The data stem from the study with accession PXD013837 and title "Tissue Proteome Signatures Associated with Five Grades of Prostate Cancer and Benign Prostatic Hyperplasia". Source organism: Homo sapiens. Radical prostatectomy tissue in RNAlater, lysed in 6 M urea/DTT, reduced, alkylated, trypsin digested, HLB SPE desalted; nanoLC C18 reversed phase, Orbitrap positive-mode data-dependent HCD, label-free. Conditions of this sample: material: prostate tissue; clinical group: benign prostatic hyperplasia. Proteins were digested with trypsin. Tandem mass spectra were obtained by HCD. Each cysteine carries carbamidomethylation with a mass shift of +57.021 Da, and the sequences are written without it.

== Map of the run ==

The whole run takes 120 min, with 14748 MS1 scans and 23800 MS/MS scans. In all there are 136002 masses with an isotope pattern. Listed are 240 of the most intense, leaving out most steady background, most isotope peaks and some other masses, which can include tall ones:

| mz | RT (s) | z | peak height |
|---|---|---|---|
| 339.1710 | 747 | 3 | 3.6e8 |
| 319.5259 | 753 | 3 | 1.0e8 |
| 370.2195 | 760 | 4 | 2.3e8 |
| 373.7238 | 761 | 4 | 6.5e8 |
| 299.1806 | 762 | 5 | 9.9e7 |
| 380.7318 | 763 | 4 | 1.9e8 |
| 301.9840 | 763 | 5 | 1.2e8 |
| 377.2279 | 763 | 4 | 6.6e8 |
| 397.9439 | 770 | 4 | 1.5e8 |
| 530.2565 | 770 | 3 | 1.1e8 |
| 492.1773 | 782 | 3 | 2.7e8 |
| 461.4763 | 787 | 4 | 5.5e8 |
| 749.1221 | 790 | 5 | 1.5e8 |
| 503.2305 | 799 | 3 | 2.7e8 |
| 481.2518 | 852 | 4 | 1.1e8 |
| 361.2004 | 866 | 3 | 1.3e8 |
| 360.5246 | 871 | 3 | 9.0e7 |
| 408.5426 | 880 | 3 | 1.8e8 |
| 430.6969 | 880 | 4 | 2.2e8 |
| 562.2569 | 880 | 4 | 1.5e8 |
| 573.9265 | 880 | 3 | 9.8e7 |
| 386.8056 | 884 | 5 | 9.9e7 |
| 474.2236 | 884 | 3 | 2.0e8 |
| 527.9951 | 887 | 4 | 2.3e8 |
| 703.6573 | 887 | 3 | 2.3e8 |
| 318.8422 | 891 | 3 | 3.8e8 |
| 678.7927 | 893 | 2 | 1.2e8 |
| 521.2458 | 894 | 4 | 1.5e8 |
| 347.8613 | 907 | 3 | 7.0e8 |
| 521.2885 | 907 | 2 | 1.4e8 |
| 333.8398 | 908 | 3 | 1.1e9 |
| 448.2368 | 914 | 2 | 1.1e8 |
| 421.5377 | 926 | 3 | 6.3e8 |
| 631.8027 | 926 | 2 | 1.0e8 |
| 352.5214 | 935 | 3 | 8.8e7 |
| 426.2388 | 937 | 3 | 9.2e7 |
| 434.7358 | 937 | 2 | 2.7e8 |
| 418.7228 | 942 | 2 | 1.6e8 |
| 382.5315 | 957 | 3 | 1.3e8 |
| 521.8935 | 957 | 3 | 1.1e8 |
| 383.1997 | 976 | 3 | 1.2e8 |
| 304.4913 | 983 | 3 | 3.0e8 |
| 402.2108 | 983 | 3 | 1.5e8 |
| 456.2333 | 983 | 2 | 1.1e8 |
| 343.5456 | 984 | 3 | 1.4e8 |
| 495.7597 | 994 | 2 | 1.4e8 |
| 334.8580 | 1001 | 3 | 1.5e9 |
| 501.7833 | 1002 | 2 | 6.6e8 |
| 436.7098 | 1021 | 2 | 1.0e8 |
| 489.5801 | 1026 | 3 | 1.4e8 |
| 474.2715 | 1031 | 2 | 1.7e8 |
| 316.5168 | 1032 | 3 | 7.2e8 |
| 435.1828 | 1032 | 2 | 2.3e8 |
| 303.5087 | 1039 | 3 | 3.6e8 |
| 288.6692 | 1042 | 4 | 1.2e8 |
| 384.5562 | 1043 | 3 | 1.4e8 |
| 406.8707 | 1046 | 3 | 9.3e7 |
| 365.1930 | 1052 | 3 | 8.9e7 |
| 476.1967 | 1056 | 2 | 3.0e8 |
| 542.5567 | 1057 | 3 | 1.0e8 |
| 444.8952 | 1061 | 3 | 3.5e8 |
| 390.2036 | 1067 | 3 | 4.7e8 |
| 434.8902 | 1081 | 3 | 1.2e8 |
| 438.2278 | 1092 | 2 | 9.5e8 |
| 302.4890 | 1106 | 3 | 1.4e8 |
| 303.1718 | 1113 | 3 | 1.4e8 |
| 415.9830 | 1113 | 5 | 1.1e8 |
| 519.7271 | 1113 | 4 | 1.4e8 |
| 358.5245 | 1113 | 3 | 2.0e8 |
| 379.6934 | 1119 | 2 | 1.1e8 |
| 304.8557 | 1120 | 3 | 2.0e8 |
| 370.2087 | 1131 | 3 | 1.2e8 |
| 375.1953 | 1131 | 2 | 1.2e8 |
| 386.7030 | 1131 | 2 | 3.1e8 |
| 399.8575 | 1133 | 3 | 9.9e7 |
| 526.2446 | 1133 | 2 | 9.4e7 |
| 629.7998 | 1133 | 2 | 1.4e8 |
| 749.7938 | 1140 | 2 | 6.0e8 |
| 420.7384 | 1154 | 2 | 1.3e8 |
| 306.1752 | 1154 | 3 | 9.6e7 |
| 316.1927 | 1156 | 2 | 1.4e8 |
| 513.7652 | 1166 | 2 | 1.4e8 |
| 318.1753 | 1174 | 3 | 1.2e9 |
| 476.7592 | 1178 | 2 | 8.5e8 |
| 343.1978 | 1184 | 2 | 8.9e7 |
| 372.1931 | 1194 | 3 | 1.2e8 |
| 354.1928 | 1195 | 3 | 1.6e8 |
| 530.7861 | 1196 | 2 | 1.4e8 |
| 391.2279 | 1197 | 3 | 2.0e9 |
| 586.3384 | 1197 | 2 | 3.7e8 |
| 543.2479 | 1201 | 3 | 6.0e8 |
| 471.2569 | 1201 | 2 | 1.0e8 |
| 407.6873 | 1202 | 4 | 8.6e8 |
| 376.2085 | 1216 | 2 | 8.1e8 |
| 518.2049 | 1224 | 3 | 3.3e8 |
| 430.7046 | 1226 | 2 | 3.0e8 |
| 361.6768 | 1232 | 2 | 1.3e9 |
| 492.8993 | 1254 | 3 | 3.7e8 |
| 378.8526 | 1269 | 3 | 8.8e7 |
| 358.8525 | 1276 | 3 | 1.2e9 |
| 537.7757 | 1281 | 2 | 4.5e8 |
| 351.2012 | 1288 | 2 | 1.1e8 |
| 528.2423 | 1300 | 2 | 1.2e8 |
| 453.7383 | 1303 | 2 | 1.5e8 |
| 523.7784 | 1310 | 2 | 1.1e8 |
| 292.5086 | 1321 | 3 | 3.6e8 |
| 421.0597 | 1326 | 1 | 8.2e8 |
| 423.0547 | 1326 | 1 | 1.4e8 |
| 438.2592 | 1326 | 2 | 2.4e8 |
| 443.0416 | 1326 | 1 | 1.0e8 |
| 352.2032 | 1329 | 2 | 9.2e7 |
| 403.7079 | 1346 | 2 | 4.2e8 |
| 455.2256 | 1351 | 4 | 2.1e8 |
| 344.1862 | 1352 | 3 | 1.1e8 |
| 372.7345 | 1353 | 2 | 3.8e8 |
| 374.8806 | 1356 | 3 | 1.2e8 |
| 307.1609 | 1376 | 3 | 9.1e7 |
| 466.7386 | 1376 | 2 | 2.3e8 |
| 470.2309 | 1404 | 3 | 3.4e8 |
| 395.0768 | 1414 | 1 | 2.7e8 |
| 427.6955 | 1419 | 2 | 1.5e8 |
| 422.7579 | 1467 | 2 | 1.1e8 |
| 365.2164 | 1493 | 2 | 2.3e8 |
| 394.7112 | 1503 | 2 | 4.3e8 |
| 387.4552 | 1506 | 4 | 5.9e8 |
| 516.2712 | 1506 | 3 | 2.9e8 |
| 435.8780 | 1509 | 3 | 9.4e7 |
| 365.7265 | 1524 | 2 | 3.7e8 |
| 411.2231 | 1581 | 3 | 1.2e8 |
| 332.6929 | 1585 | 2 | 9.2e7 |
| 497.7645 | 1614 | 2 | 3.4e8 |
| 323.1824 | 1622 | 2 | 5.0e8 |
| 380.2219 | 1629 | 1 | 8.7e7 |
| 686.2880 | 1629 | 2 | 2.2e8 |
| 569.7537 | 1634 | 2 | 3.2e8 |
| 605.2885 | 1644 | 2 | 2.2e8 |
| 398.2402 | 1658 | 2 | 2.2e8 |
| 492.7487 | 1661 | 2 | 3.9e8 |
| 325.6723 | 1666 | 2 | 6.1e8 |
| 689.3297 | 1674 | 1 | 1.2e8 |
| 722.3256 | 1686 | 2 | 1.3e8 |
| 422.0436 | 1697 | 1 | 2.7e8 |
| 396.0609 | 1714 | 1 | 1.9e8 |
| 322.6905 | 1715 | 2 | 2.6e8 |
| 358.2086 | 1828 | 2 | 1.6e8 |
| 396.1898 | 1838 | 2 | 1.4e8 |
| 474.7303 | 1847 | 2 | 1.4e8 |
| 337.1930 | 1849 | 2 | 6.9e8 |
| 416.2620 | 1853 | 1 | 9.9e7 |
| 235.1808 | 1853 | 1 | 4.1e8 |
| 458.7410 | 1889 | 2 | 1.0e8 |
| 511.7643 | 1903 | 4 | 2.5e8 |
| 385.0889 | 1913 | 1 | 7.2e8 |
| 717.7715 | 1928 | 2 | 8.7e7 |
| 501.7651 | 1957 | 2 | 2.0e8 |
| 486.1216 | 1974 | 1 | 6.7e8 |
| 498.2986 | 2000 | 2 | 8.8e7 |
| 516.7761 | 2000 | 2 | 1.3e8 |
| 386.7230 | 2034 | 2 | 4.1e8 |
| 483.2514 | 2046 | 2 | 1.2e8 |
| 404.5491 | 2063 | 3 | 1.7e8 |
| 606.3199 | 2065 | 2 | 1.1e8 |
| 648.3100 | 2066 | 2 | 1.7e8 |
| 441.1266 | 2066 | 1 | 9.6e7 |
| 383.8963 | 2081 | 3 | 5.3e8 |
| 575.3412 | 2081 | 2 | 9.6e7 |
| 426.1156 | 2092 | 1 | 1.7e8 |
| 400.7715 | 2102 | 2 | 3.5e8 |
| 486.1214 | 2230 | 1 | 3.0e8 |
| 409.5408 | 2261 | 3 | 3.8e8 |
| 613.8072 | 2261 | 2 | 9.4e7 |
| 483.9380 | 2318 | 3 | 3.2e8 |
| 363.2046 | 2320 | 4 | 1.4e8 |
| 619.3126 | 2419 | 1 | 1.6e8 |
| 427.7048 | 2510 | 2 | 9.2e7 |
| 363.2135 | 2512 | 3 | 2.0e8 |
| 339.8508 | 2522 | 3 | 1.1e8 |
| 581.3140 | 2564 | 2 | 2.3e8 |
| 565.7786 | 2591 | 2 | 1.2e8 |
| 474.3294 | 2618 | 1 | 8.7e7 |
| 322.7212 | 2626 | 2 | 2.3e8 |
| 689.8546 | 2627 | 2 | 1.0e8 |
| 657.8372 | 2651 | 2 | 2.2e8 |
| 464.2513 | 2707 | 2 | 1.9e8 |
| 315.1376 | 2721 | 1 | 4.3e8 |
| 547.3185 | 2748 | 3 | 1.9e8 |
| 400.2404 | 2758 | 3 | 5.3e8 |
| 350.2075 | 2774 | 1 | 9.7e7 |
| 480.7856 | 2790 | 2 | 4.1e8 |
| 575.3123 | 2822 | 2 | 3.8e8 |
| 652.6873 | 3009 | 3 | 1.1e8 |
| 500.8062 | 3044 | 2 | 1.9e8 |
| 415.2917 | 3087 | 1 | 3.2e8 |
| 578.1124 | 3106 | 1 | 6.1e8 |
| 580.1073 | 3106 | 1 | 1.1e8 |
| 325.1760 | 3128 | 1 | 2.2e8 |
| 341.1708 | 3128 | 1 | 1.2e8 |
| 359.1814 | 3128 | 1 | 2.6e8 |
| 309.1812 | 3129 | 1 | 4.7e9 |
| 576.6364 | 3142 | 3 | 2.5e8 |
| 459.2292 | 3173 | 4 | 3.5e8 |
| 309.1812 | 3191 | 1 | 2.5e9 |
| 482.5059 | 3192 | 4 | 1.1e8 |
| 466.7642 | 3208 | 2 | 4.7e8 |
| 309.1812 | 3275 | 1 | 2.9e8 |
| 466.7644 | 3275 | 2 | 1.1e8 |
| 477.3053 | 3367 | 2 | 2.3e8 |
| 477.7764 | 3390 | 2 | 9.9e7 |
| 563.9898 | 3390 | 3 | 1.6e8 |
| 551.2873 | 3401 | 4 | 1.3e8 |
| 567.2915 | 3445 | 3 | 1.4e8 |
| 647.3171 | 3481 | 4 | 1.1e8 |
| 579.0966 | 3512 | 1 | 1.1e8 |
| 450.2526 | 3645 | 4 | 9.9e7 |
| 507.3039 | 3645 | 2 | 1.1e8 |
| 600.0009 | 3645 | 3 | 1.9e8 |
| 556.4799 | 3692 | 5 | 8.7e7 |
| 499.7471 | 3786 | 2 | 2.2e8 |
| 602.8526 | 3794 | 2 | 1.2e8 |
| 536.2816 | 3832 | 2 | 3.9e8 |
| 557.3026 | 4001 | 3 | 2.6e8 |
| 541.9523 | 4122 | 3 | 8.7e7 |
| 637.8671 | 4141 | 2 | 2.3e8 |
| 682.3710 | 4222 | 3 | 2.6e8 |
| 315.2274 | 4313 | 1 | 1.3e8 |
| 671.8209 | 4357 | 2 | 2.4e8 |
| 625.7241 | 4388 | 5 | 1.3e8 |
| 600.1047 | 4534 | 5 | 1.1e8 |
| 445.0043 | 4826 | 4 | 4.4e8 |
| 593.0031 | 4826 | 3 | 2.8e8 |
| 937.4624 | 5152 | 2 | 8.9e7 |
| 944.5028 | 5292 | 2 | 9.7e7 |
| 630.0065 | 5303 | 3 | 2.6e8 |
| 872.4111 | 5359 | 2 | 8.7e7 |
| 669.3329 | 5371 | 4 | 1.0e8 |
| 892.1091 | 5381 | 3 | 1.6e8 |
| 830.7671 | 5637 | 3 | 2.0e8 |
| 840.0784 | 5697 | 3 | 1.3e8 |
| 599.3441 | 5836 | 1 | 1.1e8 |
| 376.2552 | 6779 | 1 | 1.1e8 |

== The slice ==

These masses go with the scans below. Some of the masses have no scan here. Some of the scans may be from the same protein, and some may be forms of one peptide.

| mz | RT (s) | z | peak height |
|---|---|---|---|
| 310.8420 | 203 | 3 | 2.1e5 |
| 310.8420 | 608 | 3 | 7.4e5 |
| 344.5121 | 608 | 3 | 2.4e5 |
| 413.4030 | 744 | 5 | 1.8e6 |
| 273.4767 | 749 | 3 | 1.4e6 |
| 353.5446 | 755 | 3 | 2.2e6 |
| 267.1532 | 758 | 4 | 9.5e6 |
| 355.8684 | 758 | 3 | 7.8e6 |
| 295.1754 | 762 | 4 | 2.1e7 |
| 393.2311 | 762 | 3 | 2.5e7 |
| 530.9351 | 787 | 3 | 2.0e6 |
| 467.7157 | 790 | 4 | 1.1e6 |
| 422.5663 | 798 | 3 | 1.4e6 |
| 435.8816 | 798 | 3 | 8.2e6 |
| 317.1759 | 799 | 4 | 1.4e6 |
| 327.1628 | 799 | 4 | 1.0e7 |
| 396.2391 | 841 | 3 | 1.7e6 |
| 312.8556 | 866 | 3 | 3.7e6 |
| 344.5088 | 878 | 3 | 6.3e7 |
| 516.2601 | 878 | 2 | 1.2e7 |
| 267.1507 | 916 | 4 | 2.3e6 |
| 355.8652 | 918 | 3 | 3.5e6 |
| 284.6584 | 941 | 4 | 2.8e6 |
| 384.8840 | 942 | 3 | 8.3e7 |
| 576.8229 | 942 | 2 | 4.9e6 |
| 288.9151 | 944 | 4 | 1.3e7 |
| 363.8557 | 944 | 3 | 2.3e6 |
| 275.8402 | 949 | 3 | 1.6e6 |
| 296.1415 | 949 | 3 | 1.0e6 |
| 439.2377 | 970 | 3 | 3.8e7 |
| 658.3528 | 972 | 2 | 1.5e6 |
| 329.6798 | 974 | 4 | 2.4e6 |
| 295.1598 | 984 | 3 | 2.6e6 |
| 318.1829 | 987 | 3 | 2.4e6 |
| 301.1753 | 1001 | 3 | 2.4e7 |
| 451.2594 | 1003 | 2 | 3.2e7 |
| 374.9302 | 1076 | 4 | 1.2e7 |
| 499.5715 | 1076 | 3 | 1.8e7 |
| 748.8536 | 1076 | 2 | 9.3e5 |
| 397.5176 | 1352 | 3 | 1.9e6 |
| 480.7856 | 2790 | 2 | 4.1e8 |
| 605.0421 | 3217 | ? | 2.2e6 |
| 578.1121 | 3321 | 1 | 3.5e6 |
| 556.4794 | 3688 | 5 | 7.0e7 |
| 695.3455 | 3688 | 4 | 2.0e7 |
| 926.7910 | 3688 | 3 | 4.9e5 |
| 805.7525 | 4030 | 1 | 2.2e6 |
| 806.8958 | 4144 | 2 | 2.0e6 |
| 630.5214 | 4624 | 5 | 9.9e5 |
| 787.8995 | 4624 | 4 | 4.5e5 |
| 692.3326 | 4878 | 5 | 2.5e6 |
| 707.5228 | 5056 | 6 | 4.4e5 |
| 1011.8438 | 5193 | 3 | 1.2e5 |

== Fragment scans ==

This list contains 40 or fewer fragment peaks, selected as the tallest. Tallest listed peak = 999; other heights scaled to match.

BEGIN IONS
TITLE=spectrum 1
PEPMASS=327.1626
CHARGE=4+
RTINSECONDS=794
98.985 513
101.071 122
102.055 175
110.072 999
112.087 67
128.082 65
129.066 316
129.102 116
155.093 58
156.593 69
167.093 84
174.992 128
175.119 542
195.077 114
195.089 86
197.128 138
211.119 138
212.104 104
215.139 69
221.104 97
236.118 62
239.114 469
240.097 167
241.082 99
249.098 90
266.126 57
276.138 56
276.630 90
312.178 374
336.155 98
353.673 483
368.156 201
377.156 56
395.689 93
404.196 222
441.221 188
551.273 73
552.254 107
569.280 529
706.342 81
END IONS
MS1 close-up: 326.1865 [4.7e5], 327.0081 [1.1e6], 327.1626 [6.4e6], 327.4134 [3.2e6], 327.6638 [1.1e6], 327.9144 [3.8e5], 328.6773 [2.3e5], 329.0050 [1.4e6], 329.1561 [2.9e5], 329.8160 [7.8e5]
Candidates:
* QQELTHQEHR [high, 99%]
Protein: Vinculin (VCL, P18206)
Annotation: [(101.071, "a1"), (102.055, "immonium E"), (110.072, "immonium H"), (112.087, "immonium R-NH3"), (156.593, "y2 2+"), (175.119, "y1"), (197.128, "internal LT-H2O"), (215.139, "internal LT"), (236.118, "y5 3+"), (239.114, "b2-H2O"), (240.097, "b2-NH3"), (266.126, "internal HQ"), (276.138, "y4-H2O 2+"), (276.630, "y4-NH3 2+"), (312.178, "y2"), (353.673, "y5 2+"), (368.156, "b3-H2O"), (404.196, "y6 2+"), (441.221, "y3"), (551.273, "y4-H2O"), (552.254, "y4-NH3"), (569.280, "y4"), (706.342, "y5")]

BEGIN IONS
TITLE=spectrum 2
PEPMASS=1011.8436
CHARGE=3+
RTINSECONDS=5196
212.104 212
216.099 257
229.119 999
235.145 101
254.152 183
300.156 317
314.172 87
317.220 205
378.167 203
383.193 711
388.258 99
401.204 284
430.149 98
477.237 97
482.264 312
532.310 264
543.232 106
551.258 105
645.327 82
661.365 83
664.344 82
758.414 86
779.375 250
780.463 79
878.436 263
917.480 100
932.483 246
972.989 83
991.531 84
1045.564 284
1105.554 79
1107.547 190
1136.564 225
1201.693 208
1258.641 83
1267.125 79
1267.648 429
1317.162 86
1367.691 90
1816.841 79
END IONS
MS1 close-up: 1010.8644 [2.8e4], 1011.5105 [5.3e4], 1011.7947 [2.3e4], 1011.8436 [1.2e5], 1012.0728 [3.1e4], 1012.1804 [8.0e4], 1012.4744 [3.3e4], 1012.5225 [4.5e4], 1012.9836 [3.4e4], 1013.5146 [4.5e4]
Candidates:
* DLATVYVDVLKDSGRDYVSQ(deam)FEGSALGK [medium, 80%]
Protein: Apolipoprotein A-I (APOA1, P02647), if the peptide is right
Annotation: [(216.099, "internal GSA"), (229.119, "b2"), (300.156, "b3"), (314.172, "internal VDV"), (317.220, "y3"), (378.167, "internal YVD"), (383.193, "b4-H2O"), (388.258, "y4"), (401.204, "b4"), (477.237, "internal VYVD"), (482.264, "b5-H2O"), (532.310, "y6"), (645.327, "b6-H2O"), (779.375, "y14 2+"), (1105.554, "y11-H2O"), (1136.564, "y21 2+"), (1317.162, "y24 2+"), (1367.691, "y25 2+"), (1816.841, "y17")]

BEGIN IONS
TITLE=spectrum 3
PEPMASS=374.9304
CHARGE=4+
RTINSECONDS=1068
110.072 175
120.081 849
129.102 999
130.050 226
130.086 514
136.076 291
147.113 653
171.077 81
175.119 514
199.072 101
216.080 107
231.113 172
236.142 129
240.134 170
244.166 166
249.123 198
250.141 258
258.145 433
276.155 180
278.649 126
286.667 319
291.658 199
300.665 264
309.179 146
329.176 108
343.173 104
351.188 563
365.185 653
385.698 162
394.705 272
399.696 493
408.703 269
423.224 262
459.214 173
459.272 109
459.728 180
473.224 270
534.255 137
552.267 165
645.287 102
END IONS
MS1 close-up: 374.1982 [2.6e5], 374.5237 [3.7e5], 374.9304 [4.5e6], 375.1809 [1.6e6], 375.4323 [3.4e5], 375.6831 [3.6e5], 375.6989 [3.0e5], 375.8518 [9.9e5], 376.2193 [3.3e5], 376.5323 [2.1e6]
Candidates:
* RRGETESEEFEK [high, 99%]
Protein: Caldesmon (CALD1, Q05682)
Annotation: [(120.081, "immonium F"), (129.102, "y1-H2O"), (130.086, "y1-NH3"), (147.113, "y1"), (250.141, "b4 2+"), (258.145, "y2-H2O"), (276.155, "y2"), (291.658, "b5-H2O 2+"), (300.665, "b5 2+"), (343.173, "internal RGE"), (365.185, "b6 2+"), (399.696, "b7-H2O 2+"), (408.703, "b7 2+"), (423.224, "y3"), (473.224, "b8 2+"), (534.255, "y4-H2O"), (552.267, "y4")]

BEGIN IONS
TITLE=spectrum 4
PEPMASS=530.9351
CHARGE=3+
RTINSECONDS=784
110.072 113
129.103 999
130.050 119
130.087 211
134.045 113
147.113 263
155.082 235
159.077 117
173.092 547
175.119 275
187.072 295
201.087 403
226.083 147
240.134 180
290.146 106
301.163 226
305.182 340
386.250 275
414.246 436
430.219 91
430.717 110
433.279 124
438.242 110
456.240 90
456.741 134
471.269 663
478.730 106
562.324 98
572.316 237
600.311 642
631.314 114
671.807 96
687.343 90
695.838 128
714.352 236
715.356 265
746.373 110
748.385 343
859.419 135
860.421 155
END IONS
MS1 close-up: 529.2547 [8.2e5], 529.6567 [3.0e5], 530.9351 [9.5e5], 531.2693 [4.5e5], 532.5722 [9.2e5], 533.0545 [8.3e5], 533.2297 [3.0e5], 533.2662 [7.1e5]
Candidates:
* RGSIGENQGEEKGTK with an M+1 precursor [high, 99%]
Protein: a variant or close relative of Caldesmon (CALD1, Q05682)
Annotation: [(129.103, "y1-H2O"), (130.087, "y1-NH3"), (147.113, "y1"), (159.077, "internal GT"), (187.072, "internal GE"), (301.163, "b3"), (305.182, "y3"), (386.250, "a4"), (414.246, "b4"), (433.279, "y4"), (471.269, "b5"), (562.324, "y5"), (572.316, "a6"), (600.311, "b6"), (714.352, "b7"), (715.356, "b7 isotope"), (748.385, "y7"), (859.419, "y8-NH3"), (860.421, "y8-NH3 isotope")]

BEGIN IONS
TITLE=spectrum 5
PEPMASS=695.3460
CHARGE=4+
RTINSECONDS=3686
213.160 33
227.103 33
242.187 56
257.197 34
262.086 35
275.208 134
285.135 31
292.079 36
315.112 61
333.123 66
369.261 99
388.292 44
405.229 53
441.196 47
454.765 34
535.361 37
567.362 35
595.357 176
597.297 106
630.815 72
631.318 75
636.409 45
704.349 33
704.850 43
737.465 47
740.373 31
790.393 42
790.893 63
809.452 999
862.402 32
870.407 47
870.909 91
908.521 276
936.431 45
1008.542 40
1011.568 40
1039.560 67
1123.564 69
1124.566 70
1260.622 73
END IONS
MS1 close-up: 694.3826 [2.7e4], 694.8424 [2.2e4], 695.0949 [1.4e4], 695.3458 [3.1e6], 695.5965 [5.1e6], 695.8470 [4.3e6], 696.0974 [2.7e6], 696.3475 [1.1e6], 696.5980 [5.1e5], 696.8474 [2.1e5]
Candidates:
* LVRPEVDVMCTAFHDNEETFLKK [high, 99%]
Protein: Albumin (ALB, P02768)
Annotation: [(213.160, "b2"), (227.103, "internal PE"), (242.187, "internal LK"), (257.197, "y2-H2O"), (262.086, "internal CT"), (275.208, "y2"), (285.135, "internal FH"), (292.079, "internal MC"), (315.112, "internal CTA-H2O"), (333.123, "internal CTA"), (369.261, "b3"), (388.292, "y3"), (405.229, "b7 2+"), (441.196, "internal PEVD"), (454.765, "b8 2+"), (535.361, "y4"), (567.362, "a5"), (595.357, "b5"), (630.815, "y10 2+"), (631.318, "y10 2+ isotope"), (636.409, "y5"), (704.349, "y11 2+"), (704.850, "y11 2+ isotope"), (790.393, "y13 2+"), (790.893, "y13 2+ isotope"), (809.452, "b7"), (870.407, "y14 2+"), (870.909, "y14 2+ isotope"), (908.521, "b8"), (1008.542, "y8"), (1011.568, "a9"), (1039.560, "b9"), (1123.564, "y9"), (1124.566, "y9 isotope"), (1260.622, "y10")]

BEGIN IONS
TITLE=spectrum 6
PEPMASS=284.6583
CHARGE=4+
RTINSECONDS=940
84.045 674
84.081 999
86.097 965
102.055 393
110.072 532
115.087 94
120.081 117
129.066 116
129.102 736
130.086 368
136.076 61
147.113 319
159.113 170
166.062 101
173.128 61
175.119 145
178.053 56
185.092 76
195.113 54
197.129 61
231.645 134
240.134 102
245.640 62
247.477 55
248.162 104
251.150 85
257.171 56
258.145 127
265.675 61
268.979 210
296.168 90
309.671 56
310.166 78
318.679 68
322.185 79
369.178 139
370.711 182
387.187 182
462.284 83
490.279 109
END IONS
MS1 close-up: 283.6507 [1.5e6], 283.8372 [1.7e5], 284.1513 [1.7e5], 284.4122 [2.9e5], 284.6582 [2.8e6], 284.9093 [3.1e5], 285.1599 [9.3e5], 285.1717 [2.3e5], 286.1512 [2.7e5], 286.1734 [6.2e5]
Candidates:
* (pyro)-QKLHELQEK [fairly high, 95%]
Protein: Apolipoprotein A-I (APOA1, P02647)
Annotation: [(84.045, "a1"), (84.081, "immonium K-NH3"), (86.097, "immonium L/I"), (102.055, "immonium E"), (110.072, "immonium H"), (129.102, "y1-H2O"), (130.086, "y1-NH3"), (147.113, "y1"), (240.134, "b2"), (245.640, "b4 2+"), (251.150, "internal LH"), (258.145, "y2-H2O"), (310.166, "b5 2+"), (387.187, "y3-NH3"), (462.284, "a4"), (490.279, "b4")]

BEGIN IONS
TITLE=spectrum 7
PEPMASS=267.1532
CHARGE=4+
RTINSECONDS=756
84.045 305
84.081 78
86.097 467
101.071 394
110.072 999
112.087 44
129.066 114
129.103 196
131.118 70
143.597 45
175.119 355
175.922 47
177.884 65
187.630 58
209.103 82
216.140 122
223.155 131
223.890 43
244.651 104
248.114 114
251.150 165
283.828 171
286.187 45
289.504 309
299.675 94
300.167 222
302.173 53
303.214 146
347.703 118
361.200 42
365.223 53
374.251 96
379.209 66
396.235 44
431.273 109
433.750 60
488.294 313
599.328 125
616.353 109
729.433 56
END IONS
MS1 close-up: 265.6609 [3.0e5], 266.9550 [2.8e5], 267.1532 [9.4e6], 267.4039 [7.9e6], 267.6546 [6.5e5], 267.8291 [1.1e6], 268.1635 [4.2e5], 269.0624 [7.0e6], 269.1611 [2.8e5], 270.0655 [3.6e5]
Candidates:
* AGAHLQGGAKR [high, 99%]
Protein: Glyceraldehyde-3-phosphate dehydrogenase (GAPDH, P04406)
Annotation: [(84.045, "immonium Q-NH3"), (84.081, "immonium K-NH3"), (86.097, "immonium L/I"), (101.071, "a2"), (110.072, "immonium H"), (112.087, "immonium R-NH3"), (129.066, "b2"), (143.597, "y2-NH3 2+"), (175.119, "y1"), (187.630, "y3 2+"), (209.103, "internal AH"), (216.140, "y4 2+"), (223.155, "internal HL-CO"), (244.651, "y5 2+"), (251.150, "internal HL"), (286.187, "y2-NH3"), (289.504, "y8 3+"), (300.167, "y6-NH3 2+"), (303.214, "y2"), (365.223, "y7 2+"), (374.251, "y3"), (379.209, "internal HLQ"), (431.273, "y4"), (433.750, "y8 2+"), (488.294, "y5"), (599.328, "y6-NH3"), (616.353, "y6"), (729.433, "y7")]

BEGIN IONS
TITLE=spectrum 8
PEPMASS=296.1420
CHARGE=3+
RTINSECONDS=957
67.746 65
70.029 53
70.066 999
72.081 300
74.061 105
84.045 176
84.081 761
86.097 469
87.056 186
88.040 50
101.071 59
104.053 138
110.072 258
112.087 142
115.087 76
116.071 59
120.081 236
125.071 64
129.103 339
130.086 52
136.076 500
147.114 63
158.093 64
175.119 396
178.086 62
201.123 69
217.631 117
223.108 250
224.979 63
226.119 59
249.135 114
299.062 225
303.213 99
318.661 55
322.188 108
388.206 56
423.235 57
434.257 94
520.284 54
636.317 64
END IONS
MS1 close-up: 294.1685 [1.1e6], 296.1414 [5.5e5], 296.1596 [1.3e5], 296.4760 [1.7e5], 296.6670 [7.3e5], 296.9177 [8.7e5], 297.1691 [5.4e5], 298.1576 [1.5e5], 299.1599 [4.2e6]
Candidates:
* SYSDMKR [fairly high, 95%]
Protein: Serine/arginine-rich splicing factor 6 (SRSF6, Q13247) (or a close relative)
Annotation: [(84.081, "immonium K-NH3"), (88.040, "immonium D"), (104.053, "immonium M"), (112.087, "immonium R-NH3"), (136.076, "immonium Y"), (158.093, "y1-NH3"), (175.119, "y1"), (217.631, "y3 2+"), (223.108, "a2"), (303.213, "y2"), (318.661, "y5 2+"), (434.257, "y3"), (636.317, "y5")]

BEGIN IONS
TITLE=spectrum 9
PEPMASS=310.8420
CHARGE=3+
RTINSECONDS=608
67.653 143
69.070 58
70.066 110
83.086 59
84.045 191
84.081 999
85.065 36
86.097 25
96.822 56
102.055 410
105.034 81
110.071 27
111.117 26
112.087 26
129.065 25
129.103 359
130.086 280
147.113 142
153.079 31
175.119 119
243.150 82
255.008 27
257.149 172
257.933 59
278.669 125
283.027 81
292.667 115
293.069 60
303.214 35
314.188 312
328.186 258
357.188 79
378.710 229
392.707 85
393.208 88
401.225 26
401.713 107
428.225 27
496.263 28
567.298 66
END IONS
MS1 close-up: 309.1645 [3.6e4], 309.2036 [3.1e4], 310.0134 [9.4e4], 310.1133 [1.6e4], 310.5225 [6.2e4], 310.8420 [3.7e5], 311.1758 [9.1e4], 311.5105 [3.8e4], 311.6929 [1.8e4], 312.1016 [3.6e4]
Candidates: no peptide assigned

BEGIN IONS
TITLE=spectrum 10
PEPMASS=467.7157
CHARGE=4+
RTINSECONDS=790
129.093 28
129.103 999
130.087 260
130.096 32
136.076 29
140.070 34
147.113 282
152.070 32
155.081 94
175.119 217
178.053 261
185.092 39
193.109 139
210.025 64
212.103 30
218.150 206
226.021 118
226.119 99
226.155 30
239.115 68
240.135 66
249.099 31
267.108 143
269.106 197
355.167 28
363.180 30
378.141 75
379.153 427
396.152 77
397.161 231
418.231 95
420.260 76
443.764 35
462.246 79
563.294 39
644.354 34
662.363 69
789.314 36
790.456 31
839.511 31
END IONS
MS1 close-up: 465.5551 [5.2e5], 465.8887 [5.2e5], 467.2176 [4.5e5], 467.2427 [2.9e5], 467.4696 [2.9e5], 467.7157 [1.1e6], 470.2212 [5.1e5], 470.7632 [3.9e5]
Candidates: none found

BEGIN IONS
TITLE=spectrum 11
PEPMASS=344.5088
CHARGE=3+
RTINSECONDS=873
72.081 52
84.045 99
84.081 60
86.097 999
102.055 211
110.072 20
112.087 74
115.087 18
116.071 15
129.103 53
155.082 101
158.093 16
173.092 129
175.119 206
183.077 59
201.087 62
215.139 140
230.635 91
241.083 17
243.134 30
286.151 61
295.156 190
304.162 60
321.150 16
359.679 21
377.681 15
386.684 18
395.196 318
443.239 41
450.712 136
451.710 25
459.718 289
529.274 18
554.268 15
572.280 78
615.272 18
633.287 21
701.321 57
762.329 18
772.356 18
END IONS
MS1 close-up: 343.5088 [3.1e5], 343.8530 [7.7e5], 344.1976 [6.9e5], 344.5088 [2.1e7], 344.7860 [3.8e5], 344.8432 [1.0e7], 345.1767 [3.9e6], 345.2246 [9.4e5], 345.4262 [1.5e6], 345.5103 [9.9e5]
Candidates:
* LEAEERER [high, 99%]
Protein: Caldesmon (CALD1, Q05682)
Annotation: [(84.045, "immonium E-H2O"), (86.097, "immonium L/I"), (102.055, "immonium E"), (112.087, "immonium R-NH3"), (158.093, "y1-NH3"), (173.092, "internal EA-CO"), (175.119, "y1"), (183.077, "internal EA-H2O"), (201.087, "internal EA"), (215.139, "a2"), (230.635, "y3 2+"), (243.134, "b2"), (286.151, "y2-H2O"), (295.156, "y4 2+"), (304.162, "y2"), (359.679, "y5 2+"), (386.684, "y6-NH3 2+"), (395.196, "y6 2+"), (443.239, "y3-NH3"), (450.712, "y7-H2O 2+"), (459.718, "y7 2+"), (572.280, "y4-NH3"), (701.321, "y5-NH3"), (772.356, "y6-NH3")]

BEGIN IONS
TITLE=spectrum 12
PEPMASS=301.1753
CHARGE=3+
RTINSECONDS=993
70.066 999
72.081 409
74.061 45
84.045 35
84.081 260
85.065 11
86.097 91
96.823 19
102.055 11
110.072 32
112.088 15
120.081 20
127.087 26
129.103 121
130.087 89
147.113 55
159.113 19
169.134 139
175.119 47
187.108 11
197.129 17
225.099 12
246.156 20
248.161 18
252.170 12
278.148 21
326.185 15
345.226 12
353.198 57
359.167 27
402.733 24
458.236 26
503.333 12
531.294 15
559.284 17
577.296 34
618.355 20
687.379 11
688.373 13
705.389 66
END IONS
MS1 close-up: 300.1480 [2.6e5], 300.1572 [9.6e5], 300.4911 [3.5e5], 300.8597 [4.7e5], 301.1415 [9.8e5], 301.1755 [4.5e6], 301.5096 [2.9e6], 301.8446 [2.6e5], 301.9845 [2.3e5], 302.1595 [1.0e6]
Candidates:
* PVSDRVTK [high, 99%]
Protein: Albumin (ALB, P02768)
Annotation: [(70.066, "immonium P"), (72.081, "immonium V"), (74.061, "y1 2+"), (84.081, "immonium K-NH3"), (112.088, "immonium R-NH3"), (129.103, "y1-H2O"), (130.087, "y1-NH3"), (147.113, "y1"), (159.113, "internal VS-CO"), (169.134, "a2"), (187.108, "internal VS"), (197.129, "b2"), (248.161, "y2"), (252.170, "y4 2+"), (278.148, "b5 2+"), (353.198, "y6 2+"), (359.167, "internal SDR"), (402.733, "y7 2+"), (458.236, "internal VSDR"), (503.333, "y4"), (618.355, "y5"), (687.379, "y6-H2O"), (688.373, "y6-NH3"), (705.389, "y6")]

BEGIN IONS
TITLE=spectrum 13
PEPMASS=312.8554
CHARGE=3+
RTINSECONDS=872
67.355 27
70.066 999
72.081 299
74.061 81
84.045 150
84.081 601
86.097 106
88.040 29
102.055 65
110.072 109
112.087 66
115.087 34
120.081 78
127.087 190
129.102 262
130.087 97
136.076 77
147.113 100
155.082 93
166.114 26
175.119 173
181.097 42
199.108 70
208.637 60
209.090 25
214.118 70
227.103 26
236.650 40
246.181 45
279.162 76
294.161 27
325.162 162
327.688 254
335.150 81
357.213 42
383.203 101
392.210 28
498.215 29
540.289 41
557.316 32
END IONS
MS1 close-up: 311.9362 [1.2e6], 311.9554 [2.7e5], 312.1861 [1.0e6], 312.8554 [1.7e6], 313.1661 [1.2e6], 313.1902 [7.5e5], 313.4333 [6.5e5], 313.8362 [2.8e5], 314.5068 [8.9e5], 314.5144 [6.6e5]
Candidates:
* KKGFTEVK [medium, 80%]
Protein: Caldesmon (CALD1, Q05682), if the peptide is right
Annotation: [(72.081, "immonium V"), (74.061, "y1 2+"), (84.045, "immonium E-H2O"), (84.081, "immonium K-NH3"), (102.055, "immonium E"), (120.081, "immonium F"), (129.102, "b2 2+"), (130.087, "y1-NH3"), (147.113, "y1"), (246.181, "y2"), (357.213, "y3-H2O")]

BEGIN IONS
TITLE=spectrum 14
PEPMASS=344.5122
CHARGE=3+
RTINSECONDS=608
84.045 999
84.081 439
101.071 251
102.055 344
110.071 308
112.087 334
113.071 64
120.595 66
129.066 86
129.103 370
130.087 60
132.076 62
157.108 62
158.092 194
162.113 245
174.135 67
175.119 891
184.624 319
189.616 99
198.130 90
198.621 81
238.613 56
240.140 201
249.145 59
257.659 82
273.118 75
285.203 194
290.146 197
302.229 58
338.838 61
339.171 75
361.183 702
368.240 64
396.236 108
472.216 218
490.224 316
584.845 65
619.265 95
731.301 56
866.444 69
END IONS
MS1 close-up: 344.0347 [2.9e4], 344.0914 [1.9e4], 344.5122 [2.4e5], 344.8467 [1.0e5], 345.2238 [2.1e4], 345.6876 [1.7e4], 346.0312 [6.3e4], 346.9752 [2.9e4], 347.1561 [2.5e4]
Candidates:
* RKQEEADR [high, 99%]
Protein: Caldesmon (CALD1, Q05682)
Annotation: [(84.045, "immonium E-H2O"), (84.081, "immonium K-NH3"), (101.071, "immonium Q"), (102.055, "immonium E"), (112.087, "immonium R-NH3"), (157.108, "y1-H2O"), (158.092, "y1-NH3"), (175.119, "y1"), (198.130, "b3-H2O 2+"), (198.621, "b3-NH3 2+"), (273.118, "y2-NH3"), (285.203, "b2"), (290.146, "y2"), (338.838, "p-NH3 3+"), (339.171, "p-NH3 3+ isotope"), (361.183, "y3"), (396.236, "b3-NH3"), (472.216, "y4-H2O"), (490.224, "y4"), (619.265, "y5")]

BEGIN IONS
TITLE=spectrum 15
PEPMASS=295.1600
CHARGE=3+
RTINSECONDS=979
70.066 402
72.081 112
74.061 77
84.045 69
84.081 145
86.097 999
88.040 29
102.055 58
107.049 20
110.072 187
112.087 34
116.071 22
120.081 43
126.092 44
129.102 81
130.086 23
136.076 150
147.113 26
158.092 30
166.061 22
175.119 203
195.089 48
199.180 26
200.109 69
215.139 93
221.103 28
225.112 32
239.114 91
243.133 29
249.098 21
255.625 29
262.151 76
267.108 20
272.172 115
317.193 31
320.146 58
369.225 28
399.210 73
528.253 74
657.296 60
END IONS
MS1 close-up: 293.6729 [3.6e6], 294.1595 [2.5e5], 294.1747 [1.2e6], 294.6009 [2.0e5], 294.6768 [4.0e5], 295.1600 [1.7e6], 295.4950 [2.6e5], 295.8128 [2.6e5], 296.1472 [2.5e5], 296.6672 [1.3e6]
Candidates:
* LLEEHSR [high, 99%]
Protein: Delta-1-pyrroline-5-carboxylate dehydrogenase, mitochondrial (ALDH4A1, P30038)
Annotation: [(84.045, "immonium E-H2O"), (86.097, "immonium L/I"), (102.055, "immonium E"), (110.072, "immonium H"), (112.087, "immonium R-NH3"), (158.092, "y1-NH3"), (175.119, "y1"), (199.180, "a2"), (200.109, "y3 2+"), (215.139, "internal LE-CO"), (239.114, "internal EH-CO"), (243.133, "internal LE"), (249.098, "internal EH-H2O"), (255.625, "y4-H2O 2+"), (262.151, "y2"), (267.108, "internal EH"), (320.146, "y5-H2O 2+"), (399.210, "y3"), (528.253, "y4"), (657.296, "y5")]

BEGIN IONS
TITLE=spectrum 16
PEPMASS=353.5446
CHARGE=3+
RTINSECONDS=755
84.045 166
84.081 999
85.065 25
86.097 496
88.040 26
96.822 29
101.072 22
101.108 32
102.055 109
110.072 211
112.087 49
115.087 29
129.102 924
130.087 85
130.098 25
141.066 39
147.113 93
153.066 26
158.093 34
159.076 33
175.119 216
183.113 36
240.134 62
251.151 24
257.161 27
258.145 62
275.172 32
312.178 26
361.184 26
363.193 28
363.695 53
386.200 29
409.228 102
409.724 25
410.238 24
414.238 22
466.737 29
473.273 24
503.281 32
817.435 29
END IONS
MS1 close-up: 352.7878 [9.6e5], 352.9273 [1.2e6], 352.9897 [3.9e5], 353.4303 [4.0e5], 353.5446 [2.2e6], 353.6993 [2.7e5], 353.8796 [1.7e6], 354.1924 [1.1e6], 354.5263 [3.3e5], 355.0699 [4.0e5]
Candidates:
* IKGEKVEQK [fairly high, 95%]
Protein: Caldesmon (CALD1, Q05682)
Annotation: [(84.045, "immonium E-H2O"), (84.081, "immonium K-NH3"), (86.097, "immonium L/I"), (101.072, "immonium Q"), (101.108, "immonium K"), (102.055, "immonium E"), (129.102, "y1-H2O"), (130.087, "y1-NH3"), (147.113, "y1"), (257.161, "y2-H2O"), (258.145, "y2-NH3"), (275.172, "y2"), (386.200, "y3-H2O"), (409.228, "y7 2+"), (410.238, "b4-H2O"), (414.238, "internal GEKV"), (473.273, "y8 2+"), (503.281, "y4"), (817.435, "y7")]

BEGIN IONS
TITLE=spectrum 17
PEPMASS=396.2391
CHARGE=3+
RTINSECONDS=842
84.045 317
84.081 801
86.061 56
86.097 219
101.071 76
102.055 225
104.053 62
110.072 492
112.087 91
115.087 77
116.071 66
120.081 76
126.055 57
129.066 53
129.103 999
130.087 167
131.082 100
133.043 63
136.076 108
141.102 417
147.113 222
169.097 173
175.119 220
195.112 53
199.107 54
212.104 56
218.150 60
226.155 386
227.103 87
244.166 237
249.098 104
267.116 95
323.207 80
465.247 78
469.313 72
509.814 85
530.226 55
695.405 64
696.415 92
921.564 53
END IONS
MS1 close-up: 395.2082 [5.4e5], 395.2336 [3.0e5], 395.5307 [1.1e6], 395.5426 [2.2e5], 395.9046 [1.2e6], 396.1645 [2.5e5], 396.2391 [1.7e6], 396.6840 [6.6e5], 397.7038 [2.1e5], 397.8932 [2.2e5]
Candidates: no reliable match

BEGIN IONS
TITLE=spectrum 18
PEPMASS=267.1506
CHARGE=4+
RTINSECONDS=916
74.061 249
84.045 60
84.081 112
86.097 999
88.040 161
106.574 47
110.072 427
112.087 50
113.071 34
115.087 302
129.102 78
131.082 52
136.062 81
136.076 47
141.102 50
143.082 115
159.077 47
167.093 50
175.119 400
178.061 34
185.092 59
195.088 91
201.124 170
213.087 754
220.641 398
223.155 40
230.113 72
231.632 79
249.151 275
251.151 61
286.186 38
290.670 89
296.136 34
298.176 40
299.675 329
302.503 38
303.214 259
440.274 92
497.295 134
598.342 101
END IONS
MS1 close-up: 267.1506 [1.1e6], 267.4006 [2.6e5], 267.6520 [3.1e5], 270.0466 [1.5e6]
Candidates:
* AAPDITGHKR [high, 99%]
Protein: Neuroplastin (NPTN, Q9Y639)
Annotation: [(74.061, "immonium T"), (84.081, "immonium K-NH3"), (86.097, "immonium L/I"), (88.040, "immonium D"), (110.072, "immonium H"), (112.087, "immonium R-NH3"), (115.087, "a2"), (131.082, "internal TG-CO"), (143.082, "b2"), (159.077, "internal TG"), (167.093, "internal GH-CO"), (175.119, "y1"), (185.092, "internal PD-CO"), (195.088, "internal GH"), (213.087, "internal PD"), (220.641, "y3 2+"), (231.632, "y8 4+"), (249.151, "y4 2+"), (286.186, "y2-NH3"), (290.670, "y5-H2O 2+"), (296.136, "internal TGH"), (299.675, "y5 2+"), (303.214, "y2"), (440.274, "y3"), (497.295, "y4"), (598.342, "y5")]

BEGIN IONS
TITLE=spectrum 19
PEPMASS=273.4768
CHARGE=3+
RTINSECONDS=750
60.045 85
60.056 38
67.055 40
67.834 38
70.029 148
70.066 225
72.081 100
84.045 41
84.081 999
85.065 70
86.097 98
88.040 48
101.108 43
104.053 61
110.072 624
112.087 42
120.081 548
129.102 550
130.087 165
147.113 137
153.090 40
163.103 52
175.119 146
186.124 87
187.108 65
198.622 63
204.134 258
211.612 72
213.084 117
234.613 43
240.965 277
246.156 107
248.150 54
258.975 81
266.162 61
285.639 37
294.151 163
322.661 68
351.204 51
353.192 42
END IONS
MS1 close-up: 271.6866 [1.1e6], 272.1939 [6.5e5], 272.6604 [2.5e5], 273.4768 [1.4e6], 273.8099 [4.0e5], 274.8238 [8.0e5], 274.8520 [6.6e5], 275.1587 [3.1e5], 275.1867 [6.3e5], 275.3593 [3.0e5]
Candidates:
* HKSDFGK [high, 98%]
Protein: Calreticulin (CALR, P27797)
Annotation: [(60.045, "immonium S"), (84.081, "immonium K-NH3"), (88.040, "immonium D"), (101.108, "immonium K"), (110.072, "immonium H"), (120.081, "immonium F"), (129.102, "y1-H2O"), (130.087, "y1-NH3"), (147.113, "y1"), (186.124, "y2-H2O"), (187.108, "y2-NH3"), (204.134, "y2"), (234.613, "b4 2+"), (248.150, "b2-H2O"), (266.162, "b2"), (351.204, "y3"), (353.192, "b3")]

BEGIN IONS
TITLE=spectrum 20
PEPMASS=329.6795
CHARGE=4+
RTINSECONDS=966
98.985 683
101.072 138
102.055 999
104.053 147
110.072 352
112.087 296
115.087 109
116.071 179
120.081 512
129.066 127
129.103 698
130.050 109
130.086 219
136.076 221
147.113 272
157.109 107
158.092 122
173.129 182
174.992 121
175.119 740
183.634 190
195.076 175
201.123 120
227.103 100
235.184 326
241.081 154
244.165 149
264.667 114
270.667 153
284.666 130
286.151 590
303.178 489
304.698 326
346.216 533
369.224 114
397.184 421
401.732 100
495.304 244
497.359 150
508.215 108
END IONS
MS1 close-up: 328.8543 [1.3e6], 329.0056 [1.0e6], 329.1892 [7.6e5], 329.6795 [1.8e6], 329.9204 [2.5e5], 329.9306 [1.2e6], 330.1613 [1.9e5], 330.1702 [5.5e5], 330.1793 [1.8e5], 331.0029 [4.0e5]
Candidates:
* RKVLEEEEQR [fairly high, 90%]
Protein: Caldesmon (CALD1, Q05682)
Annotation: [(101.072, "immonium Q"), (102.055, "immonium E"), (112.087, "immonium R-NH3"), (157.109, "y1-H2O"), (158.092, "y1-NH3"), (175.119, "y1"), (183.634, "b3-H2O 2+"), (286.151, "y2-NH3"), (303.178, "y2"), (304.698, "b5-H2O 2+"), (369.224, "b6-H2O 2+"), (497.359, "b4")]

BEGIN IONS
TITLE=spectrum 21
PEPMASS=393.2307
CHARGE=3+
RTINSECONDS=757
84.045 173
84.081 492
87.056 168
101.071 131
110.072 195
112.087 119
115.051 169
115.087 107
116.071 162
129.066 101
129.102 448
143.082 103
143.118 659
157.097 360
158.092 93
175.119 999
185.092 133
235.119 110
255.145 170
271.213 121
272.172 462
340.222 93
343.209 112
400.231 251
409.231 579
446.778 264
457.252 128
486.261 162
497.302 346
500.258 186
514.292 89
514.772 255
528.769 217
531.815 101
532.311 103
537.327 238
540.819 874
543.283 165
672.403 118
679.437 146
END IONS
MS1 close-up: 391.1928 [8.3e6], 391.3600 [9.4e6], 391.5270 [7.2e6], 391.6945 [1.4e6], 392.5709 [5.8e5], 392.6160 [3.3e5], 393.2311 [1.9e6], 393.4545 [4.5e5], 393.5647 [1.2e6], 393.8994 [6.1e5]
Candidates:
* SPTGGIKKPHR [high, 98%]
Protein: Histone H3.X (H3Y2, P0DPK5)
Annotation: [(84.081, "immonium K-NH3"), (110.072, "immonium H"), (112.087, "immonium R-NH3"), (157.097, "a2"), (158.092, "y1-NH3"), (175.119, "y1"), (185.092, "b2"), (409.231, "y3"), (446.778, "y8 2+"), (497.302, "y9 2+"), (537.327, "y4")]

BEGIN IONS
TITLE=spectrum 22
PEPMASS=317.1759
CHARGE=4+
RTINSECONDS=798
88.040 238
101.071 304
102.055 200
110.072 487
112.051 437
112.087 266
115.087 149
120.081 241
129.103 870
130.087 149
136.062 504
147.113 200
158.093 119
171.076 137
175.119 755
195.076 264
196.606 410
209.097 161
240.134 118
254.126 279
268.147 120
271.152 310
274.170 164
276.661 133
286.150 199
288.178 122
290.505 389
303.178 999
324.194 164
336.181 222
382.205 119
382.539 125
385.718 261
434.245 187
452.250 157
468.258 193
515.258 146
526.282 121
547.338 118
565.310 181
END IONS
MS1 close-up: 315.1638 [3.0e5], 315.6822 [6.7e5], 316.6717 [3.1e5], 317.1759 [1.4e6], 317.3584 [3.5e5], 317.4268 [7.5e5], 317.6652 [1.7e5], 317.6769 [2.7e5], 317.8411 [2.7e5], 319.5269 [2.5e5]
Candidates:
* NRQPVRPDQR [high, 99%]
Protein: Striated muscle preferentially expressed protein kinase (SPEG, Q15772)
Annotation: [(88.040, "immonium D"), (101.071, "immonium Q"), (112.087, "immonium R-NH3"), (158.093, "y1-NH3"), (175.119, "y1"), (254.126, "b2-NH3"), (271.152, "b2"), (286.150, "y2-NH3"), (303.178, "y2"), (336.181, "y5 2+"), (385.718, "y6 2+"), (434.245, "y7 2+"), (468.258, "internal VRPD"), (515.258, "y4"), (565.310, "internal PVRPD")]

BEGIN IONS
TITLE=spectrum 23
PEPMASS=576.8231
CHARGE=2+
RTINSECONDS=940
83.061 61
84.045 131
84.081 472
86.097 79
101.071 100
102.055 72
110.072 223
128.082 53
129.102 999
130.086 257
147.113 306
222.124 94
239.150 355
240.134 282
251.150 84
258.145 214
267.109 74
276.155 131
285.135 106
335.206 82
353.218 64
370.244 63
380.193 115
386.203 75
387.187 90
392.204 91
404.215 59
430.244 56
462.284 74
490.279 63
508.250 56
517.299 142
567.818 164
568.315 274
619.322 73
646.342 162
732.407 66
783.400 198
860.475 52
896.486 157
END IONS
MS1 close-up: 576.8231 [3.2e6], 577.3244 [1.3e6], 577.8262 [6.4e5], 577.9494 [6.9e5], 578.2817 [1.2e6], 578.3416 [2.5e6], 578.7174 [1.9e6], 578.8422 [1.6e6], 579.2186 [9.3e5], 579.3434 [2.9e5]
Candidates:
* QKLHELQEK [high, 99%]
Protein: Apolipoprotein A-I (APOA1, P02647)
Annotation: [(84.045, "immonium E-H2O"), (84.081, "immonium K-NH3"), (86.097, "immonium L/I"), (101.071, "a1"), (102.055, "immonium E"), (110.072, "immonium H"), (129.102, "y1-H2O"), (130.086, "y1-NH3"), (147.113, "y1"), (239.150, "b2-H2O"), (240.134, "b2-NH3"), (251.150, "internal LH"), (258.145, "y2-H2O"), (267.109, "internal HE"), (276.155, "y2"), (353.218, "b3-NH3"), (370.244, "b3"), (380.193, "internal LHE"), (386.203, "y3-H2O"), (387.187, "y3-NH3"), (392.204, "y6 2+"), (404.215, "y3"), (430.244, "b7-H2O 2+"), (490.279, "b4-NH3"), (508.250, "internal HELQ"), (517.299, "y4"), (567.818, "p-H2O 2+"), (568.315, "p-NH3 2+"), (619.322, "b5-NH3"), (646.342, "y5"), (732.407, "b6-NH3"), (783.400, "y6"), (896.486, "y7")]

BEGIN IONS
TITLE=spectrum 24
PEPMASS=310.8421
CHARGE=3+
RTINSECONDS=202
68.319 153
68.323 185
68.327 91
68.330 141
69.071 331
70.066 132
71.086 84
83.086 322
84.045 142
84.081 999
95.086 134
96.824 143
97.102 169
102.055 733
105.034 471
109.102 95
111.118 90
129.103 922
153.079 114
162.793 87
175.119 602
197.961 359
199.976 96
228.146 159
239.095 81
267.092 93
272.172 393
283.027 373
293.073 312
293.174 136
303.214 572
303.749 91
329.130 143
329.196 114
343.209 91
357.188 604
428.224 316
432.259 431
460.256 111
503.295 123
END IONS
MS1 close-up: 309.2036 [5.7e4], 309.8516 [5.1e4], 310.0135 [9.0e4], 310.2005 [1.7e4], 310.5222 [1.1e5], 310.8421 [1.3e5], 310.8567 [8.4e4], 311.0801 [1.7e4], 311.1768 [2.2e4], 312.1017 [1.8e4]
Candidates:
* RAEAAEKR [high, 99%]
Protein: Caldesmon (CALD1, Q05682)
Annotation: [(84.045, "immonium E-H2O"), (84.081, "immonium K-NH3"), (102.055, "immonium E"), (175.119, "y1"), (228.146, "b2"), (303.214, "y2"), (329.196, "a3"), (357.188, "b3"), (428.224, "b4"), (432.259, "y3"), (503.295, "y4")]

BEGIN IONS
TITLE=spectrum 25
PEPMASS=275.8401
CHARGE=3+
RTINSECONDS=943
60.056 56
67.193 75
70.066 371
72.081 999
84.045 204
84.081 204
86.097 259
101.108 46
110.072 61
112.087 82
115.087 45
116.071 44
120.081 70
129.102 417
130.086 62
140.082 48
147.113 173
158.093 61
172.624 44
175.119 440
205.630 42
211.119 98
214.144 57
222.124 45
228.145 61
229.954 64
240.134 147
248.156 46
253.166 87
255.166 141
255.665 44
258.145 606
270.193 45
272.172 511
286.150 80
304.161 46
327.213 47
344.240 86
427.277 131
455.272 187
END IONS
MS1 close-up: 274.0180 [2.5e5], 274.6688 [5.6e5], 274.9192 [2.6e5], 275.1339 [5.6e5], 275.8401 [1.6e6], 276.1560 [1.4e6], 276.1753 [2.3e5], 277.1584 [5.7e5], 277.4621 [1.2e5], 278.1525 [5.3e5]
Candidates:
* LRGQVPR [fairly high, 95%]
Protein: Integrin alpha-7 (ITGA7, Q13683)
Annotation: [(70.066, "immonium P"), (72.081, "immonium V"), (84.045, "immonium Q-NH3"), (86.097, "immonium L/I"), (112.087, "immonium R-NH3"), (158.093, "y1-NH3"), (175.119, "y1"), (253.166, "b2-NH3"), (270.193, "b2"), (272.172, "y2"), (327.213, "b3"), (427.277, "a4"), (455.272, "b4")]

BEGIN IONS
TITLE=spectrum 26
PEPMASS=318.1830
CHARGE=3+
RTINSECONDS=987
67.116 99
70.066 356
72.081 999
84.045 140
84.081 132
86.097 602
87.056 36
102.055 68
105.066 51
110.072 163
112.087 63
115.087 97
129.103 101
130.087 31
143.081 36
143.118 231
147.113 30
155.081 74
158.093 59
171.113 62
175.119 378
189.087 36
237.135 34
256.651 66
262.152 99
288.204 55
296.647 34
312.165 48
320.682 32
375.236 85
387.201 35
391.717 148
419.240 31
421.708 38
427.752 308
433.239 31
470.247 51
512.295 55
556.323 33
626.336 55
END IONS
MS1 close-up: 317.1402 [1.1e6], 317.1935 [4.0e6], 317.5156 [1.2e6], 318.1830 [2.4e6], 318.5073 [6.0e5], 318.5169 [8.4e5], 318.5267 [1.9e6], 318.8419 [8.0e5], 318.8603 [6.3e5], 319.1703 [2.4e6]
Candidates:
* AVAAPRPDR [low, 40%]
Protein: Cold shock domain-containing protein E1 (CSDE1, O75534), if the peptide is right
Annotation: [(70.066, "immonium P"), (72.081, "immonium V"), (112.087, "immonium R-NH3"), (115.087, "internal AA-CO"), (143.081, "internal AA"), (143.118, "a2"), (158.093, "y1-NH3"), (171.113, "b2"), (175.119, "y1"), (312.165, "y5-NH3 2+"), (320.682, "y5 2+"), (387.201, "y3"), (391.717, "y7 2+")]

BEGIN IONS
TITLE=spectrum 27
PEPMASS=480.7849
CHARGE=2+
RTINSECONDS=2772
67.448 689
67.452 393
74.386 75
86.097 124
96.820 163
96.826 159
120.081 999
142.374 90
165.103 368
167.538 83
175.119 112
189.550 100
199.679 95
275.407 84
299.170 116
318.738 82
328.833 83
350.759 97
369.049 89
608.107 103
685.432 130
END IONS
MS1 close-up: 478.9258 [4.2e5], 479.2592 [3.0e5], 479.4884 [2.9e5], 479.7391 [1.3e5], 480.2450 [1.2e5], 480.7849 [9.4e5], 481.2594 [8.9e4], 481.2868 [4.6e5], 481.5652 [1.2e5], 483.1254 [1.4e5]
Candidates: unassigned

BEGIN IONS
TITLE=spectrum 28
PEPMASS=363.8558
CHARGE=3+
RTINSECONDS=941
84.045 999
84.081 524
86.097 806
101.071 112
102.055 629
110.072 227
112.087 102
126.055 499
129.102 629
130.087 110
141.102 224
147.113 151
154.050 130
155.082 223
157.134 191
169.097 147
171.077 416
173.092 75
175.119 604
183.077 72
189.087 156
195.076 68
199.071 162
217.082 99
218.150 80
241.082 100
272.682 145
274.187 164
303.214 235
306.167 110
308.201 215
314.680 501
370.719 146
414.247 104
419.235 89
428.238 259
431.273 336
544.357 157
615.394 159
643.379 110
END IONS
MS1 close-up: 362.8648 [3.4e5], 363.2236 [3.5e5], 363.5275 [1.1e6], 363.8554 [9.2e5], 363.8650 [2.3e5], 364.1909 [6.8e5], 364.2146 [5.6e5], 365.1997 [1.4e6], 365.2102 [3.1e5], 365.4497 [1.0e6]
Candidates:
* ESEEALQKR [high, 99%]
Protein: Ribosome-binding protein 1 (RRBP1, Q9P2E9)
Annotation: [(84.045, "immonium E-H2O"), (84.081, "immonium K-NH3"), (86.097, "immonium L/I"), (101.071, "immonium Q"), (102.055, "a1"), (112.087, "immonium R-NH3"), (175.119, "y1"), (189.087, "a2"), (199.071, "b2-H2O"), (217.082, "b2"), (272.682, "y4 2+"), (303.214, "y2"), (308.201, "y5 2+"), (414.247, "y3-NH3"), (428.238, "y7-H2O 2+"), (431.273, "y3"), (544.357, "y4"), (615.394, "y5")]

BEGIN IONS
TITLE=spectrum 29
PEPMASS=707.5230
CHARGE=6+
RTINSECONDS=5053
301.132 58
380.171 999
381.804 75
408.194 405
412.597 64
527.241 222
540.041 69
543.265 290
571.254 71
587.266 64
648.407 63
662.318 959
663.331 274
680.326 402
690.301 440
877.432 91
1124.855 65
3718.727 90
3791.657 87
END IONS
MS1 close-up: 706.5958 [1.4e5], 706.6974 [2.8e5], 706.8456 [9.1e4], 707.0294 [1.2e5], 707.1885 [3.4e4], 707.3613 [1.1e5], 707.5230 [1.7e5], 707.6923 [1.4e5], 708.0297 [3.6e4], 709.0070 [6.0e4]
Candidates: unassigned

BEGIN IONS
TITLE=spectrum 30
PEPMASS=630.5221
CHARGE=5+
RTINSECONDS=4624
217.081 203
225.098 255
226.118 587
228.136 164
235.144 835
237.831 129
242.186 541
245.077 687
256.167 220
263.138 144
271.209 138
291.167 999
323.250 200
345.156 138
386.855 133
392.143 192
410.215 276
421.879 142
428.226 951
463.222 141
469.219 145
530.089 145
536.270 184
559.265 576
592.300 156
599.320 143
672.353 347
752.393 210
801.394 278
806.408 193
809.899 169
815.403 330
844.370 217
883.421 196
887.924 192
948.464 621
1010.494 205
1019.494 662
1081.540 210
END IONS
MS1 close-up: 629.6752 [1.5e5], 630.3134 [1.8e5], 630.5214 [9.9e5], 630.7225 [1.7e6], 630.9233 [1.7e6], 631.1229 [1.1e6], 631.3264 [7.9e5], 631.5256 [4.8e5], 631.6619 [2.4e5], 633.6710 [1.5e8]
Candidates:
* IKVDEFVTHNLSFDEINKAFELMHSGK [high, 99%]
Protein: Alcohol dehydrogenase class-3 (ADH5, P11766)
Annotation: [(217.081, "internal DE-CO"), (225.098, "internal HS"), (228.136, "internal NL"), (242.186, "b2"), (245.077, "internal DE"), (291.167, "y3"), (323.250, "b3-H2O"), (392.143, "internal DEF"), (410.215, "y4-H2O"), (428.226, "y4"), (463.222, "internal LSFD"), (559.265, "y5"), (592.300, "b10 2+"), (672.353, "y6"), (752.393, "y13 2+"), (801.394, "y7"), (806.408, "y21 3+"), (809.899, "y14 2+"), (883.421, "y15 2+"), (887.924, "b15 2+"), (948.464, "y8"), (1019.494, "y9")]

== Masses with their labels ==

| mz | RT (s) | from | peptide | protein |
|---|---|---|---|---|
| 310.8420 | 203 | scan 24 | RAEAAEKR | CALD1 |
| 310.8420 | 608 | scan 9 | not assigned | - |
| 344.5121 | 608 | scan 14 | RKQEEADR | CALD1 |
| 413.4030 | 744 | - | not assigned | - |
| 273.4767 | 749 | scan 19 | HKSDFGK | CALR |
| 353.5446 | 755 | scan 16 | IKGEKVEQK | CALD1 |
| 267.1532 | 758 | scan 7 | AGAHLQGGAKR | GAPDH |
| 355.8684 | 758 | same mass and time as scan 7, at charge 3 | AGAHLQGGAKR | GAPDH |
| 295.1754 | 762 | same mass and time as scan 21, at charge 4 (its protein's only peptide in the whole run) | SPTGGIKKPHR | H3Y2 (rests on one peptide) |
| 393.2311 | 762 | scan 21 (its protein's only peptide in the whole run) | SPTGGIKKPHR | H3Y2 (rests on one peptide) |
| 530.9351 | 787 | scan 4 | RGSIGENQGEEKGTK with an M+1 precursor | a variant or close relative of CALD1 |
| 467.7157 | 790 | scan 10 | not assigned | - |
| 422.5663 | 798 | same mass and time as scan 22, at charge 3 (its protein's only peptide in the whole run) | NRQPVRPDQR | SPEG (rests on one peptide) |
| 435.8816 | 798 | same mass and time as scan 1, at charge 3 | QQELTHQEHR | VCL |
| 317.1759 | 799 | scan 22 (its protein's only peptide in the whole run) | NRQPVRPDQR | SPEG (rests on one peptide) |
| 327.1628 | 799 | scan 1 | QQELTHQEHR | VCL |
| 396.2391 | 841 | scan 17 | not assigned | - |
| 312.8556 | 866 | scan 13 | KKGFTEVK (uncertain) | CALD1, if the peptide is right |
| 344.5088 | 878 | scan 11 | LEAEERER | CALD1 |
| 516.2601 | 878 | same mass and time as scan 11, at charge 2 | LEAEERER | CALD1 |
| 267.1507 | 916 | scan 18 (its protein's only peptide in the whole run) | AAPDITGHKR | NPTN (rests on one peptide) |
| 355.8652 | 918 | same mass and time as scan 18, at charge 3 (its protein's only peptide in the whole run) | AAPDITGHKR | NPTN (rests on one peptide) |
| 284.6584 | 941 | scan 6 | (pyro)-QKLHELQEK | APOA1 |
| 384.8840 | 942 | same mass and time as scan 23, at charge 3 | QKLHELQEK | APOA1 |
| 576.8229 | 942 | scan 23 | QKLHELQEK | APOA1 |
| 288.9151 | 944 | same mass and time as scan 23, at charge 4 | QKLHELQEK | APOA1 |
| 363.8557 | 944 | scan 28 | ESEEALQKR | RRBP1 |
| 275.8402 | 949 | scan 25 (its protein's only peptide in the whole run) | LRGQVPR | ITGA7 (rests on one peptide) |
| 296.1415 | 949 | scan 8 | SYSDMKR | SRSF6 (or a close relative) |
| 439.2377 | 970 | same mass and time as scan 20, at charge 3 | RKVLEEEEQR | CALD1 |
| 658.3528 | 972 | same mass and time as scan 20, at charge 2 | RKVLEEEEQR | CALD1 |
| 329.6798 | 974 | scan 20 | RKVLEEEEQR | CALD1 |
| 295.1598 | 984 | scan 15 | LLEEHSR | ALDH4A1 |
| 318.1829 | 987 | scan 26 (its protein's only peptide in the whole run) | AVAAPRPDR (only a guess) | CSDE1, if the peptide is right (rests on one peptide) |
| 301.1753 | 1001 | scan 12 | PVSDRVTK | ALB |
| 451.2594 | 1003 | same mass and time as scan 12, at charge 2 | PVSDRVTK | ALB |
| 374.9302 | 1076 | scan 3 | RRGETESEEFEK | CALD1 |
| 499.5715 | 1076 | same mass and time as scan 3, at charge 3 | RRGETESEEFEK | CALD1 |
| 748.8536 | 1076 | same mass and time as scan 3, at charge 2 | RRGETESEEFEK | CALD1 |
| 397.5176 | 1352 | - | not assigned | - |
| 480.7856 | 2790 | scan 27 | not assigned | - |
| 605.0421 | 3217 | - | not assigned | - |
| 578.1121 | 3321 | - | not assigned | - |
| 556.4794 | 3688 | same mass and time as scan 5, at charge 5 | LVRPEVDVMCTAFHDNEETFLKK | ALB |
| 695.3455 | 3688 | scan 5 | LVRPEVDVMCTAFHDNEETFLKK | ALB |
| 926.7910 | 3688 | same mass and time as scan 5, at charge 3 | LVRPEVDVMCTAFHDNEETFLKK | ALB |
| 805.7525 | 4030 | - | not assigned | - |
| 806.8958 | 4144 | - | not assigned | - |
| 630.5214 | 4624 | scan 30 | IKVDEFVTHNLSFDEINKAFELMHSGK | ADH5 |
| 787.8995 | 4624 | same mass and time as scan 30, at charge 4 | IKVDEFVTHNLSFDEINKAFELMHSGK | ADH5 |
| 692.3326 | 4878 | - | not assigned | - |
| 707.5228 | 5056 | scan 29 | not assigned | - |
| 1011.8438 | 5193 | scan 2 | DLATVYVDVLKDSGRDYVSQ(deam)FEGSALGK (uncertain) | APOA1, if the peptide is right |

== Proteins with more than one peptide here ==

- Scans 3, 4, 11, 14, 16, 20 and 24: 7 peptides of Caldesmon (CALD1, Q05682) or of its close relatives. Scan 13 may belong here too.
- Scans 5 and 12: 2 peptides of Albumin (ALB, P02768). These scans cover residues 139-161 and 492-499 of its 609 residues.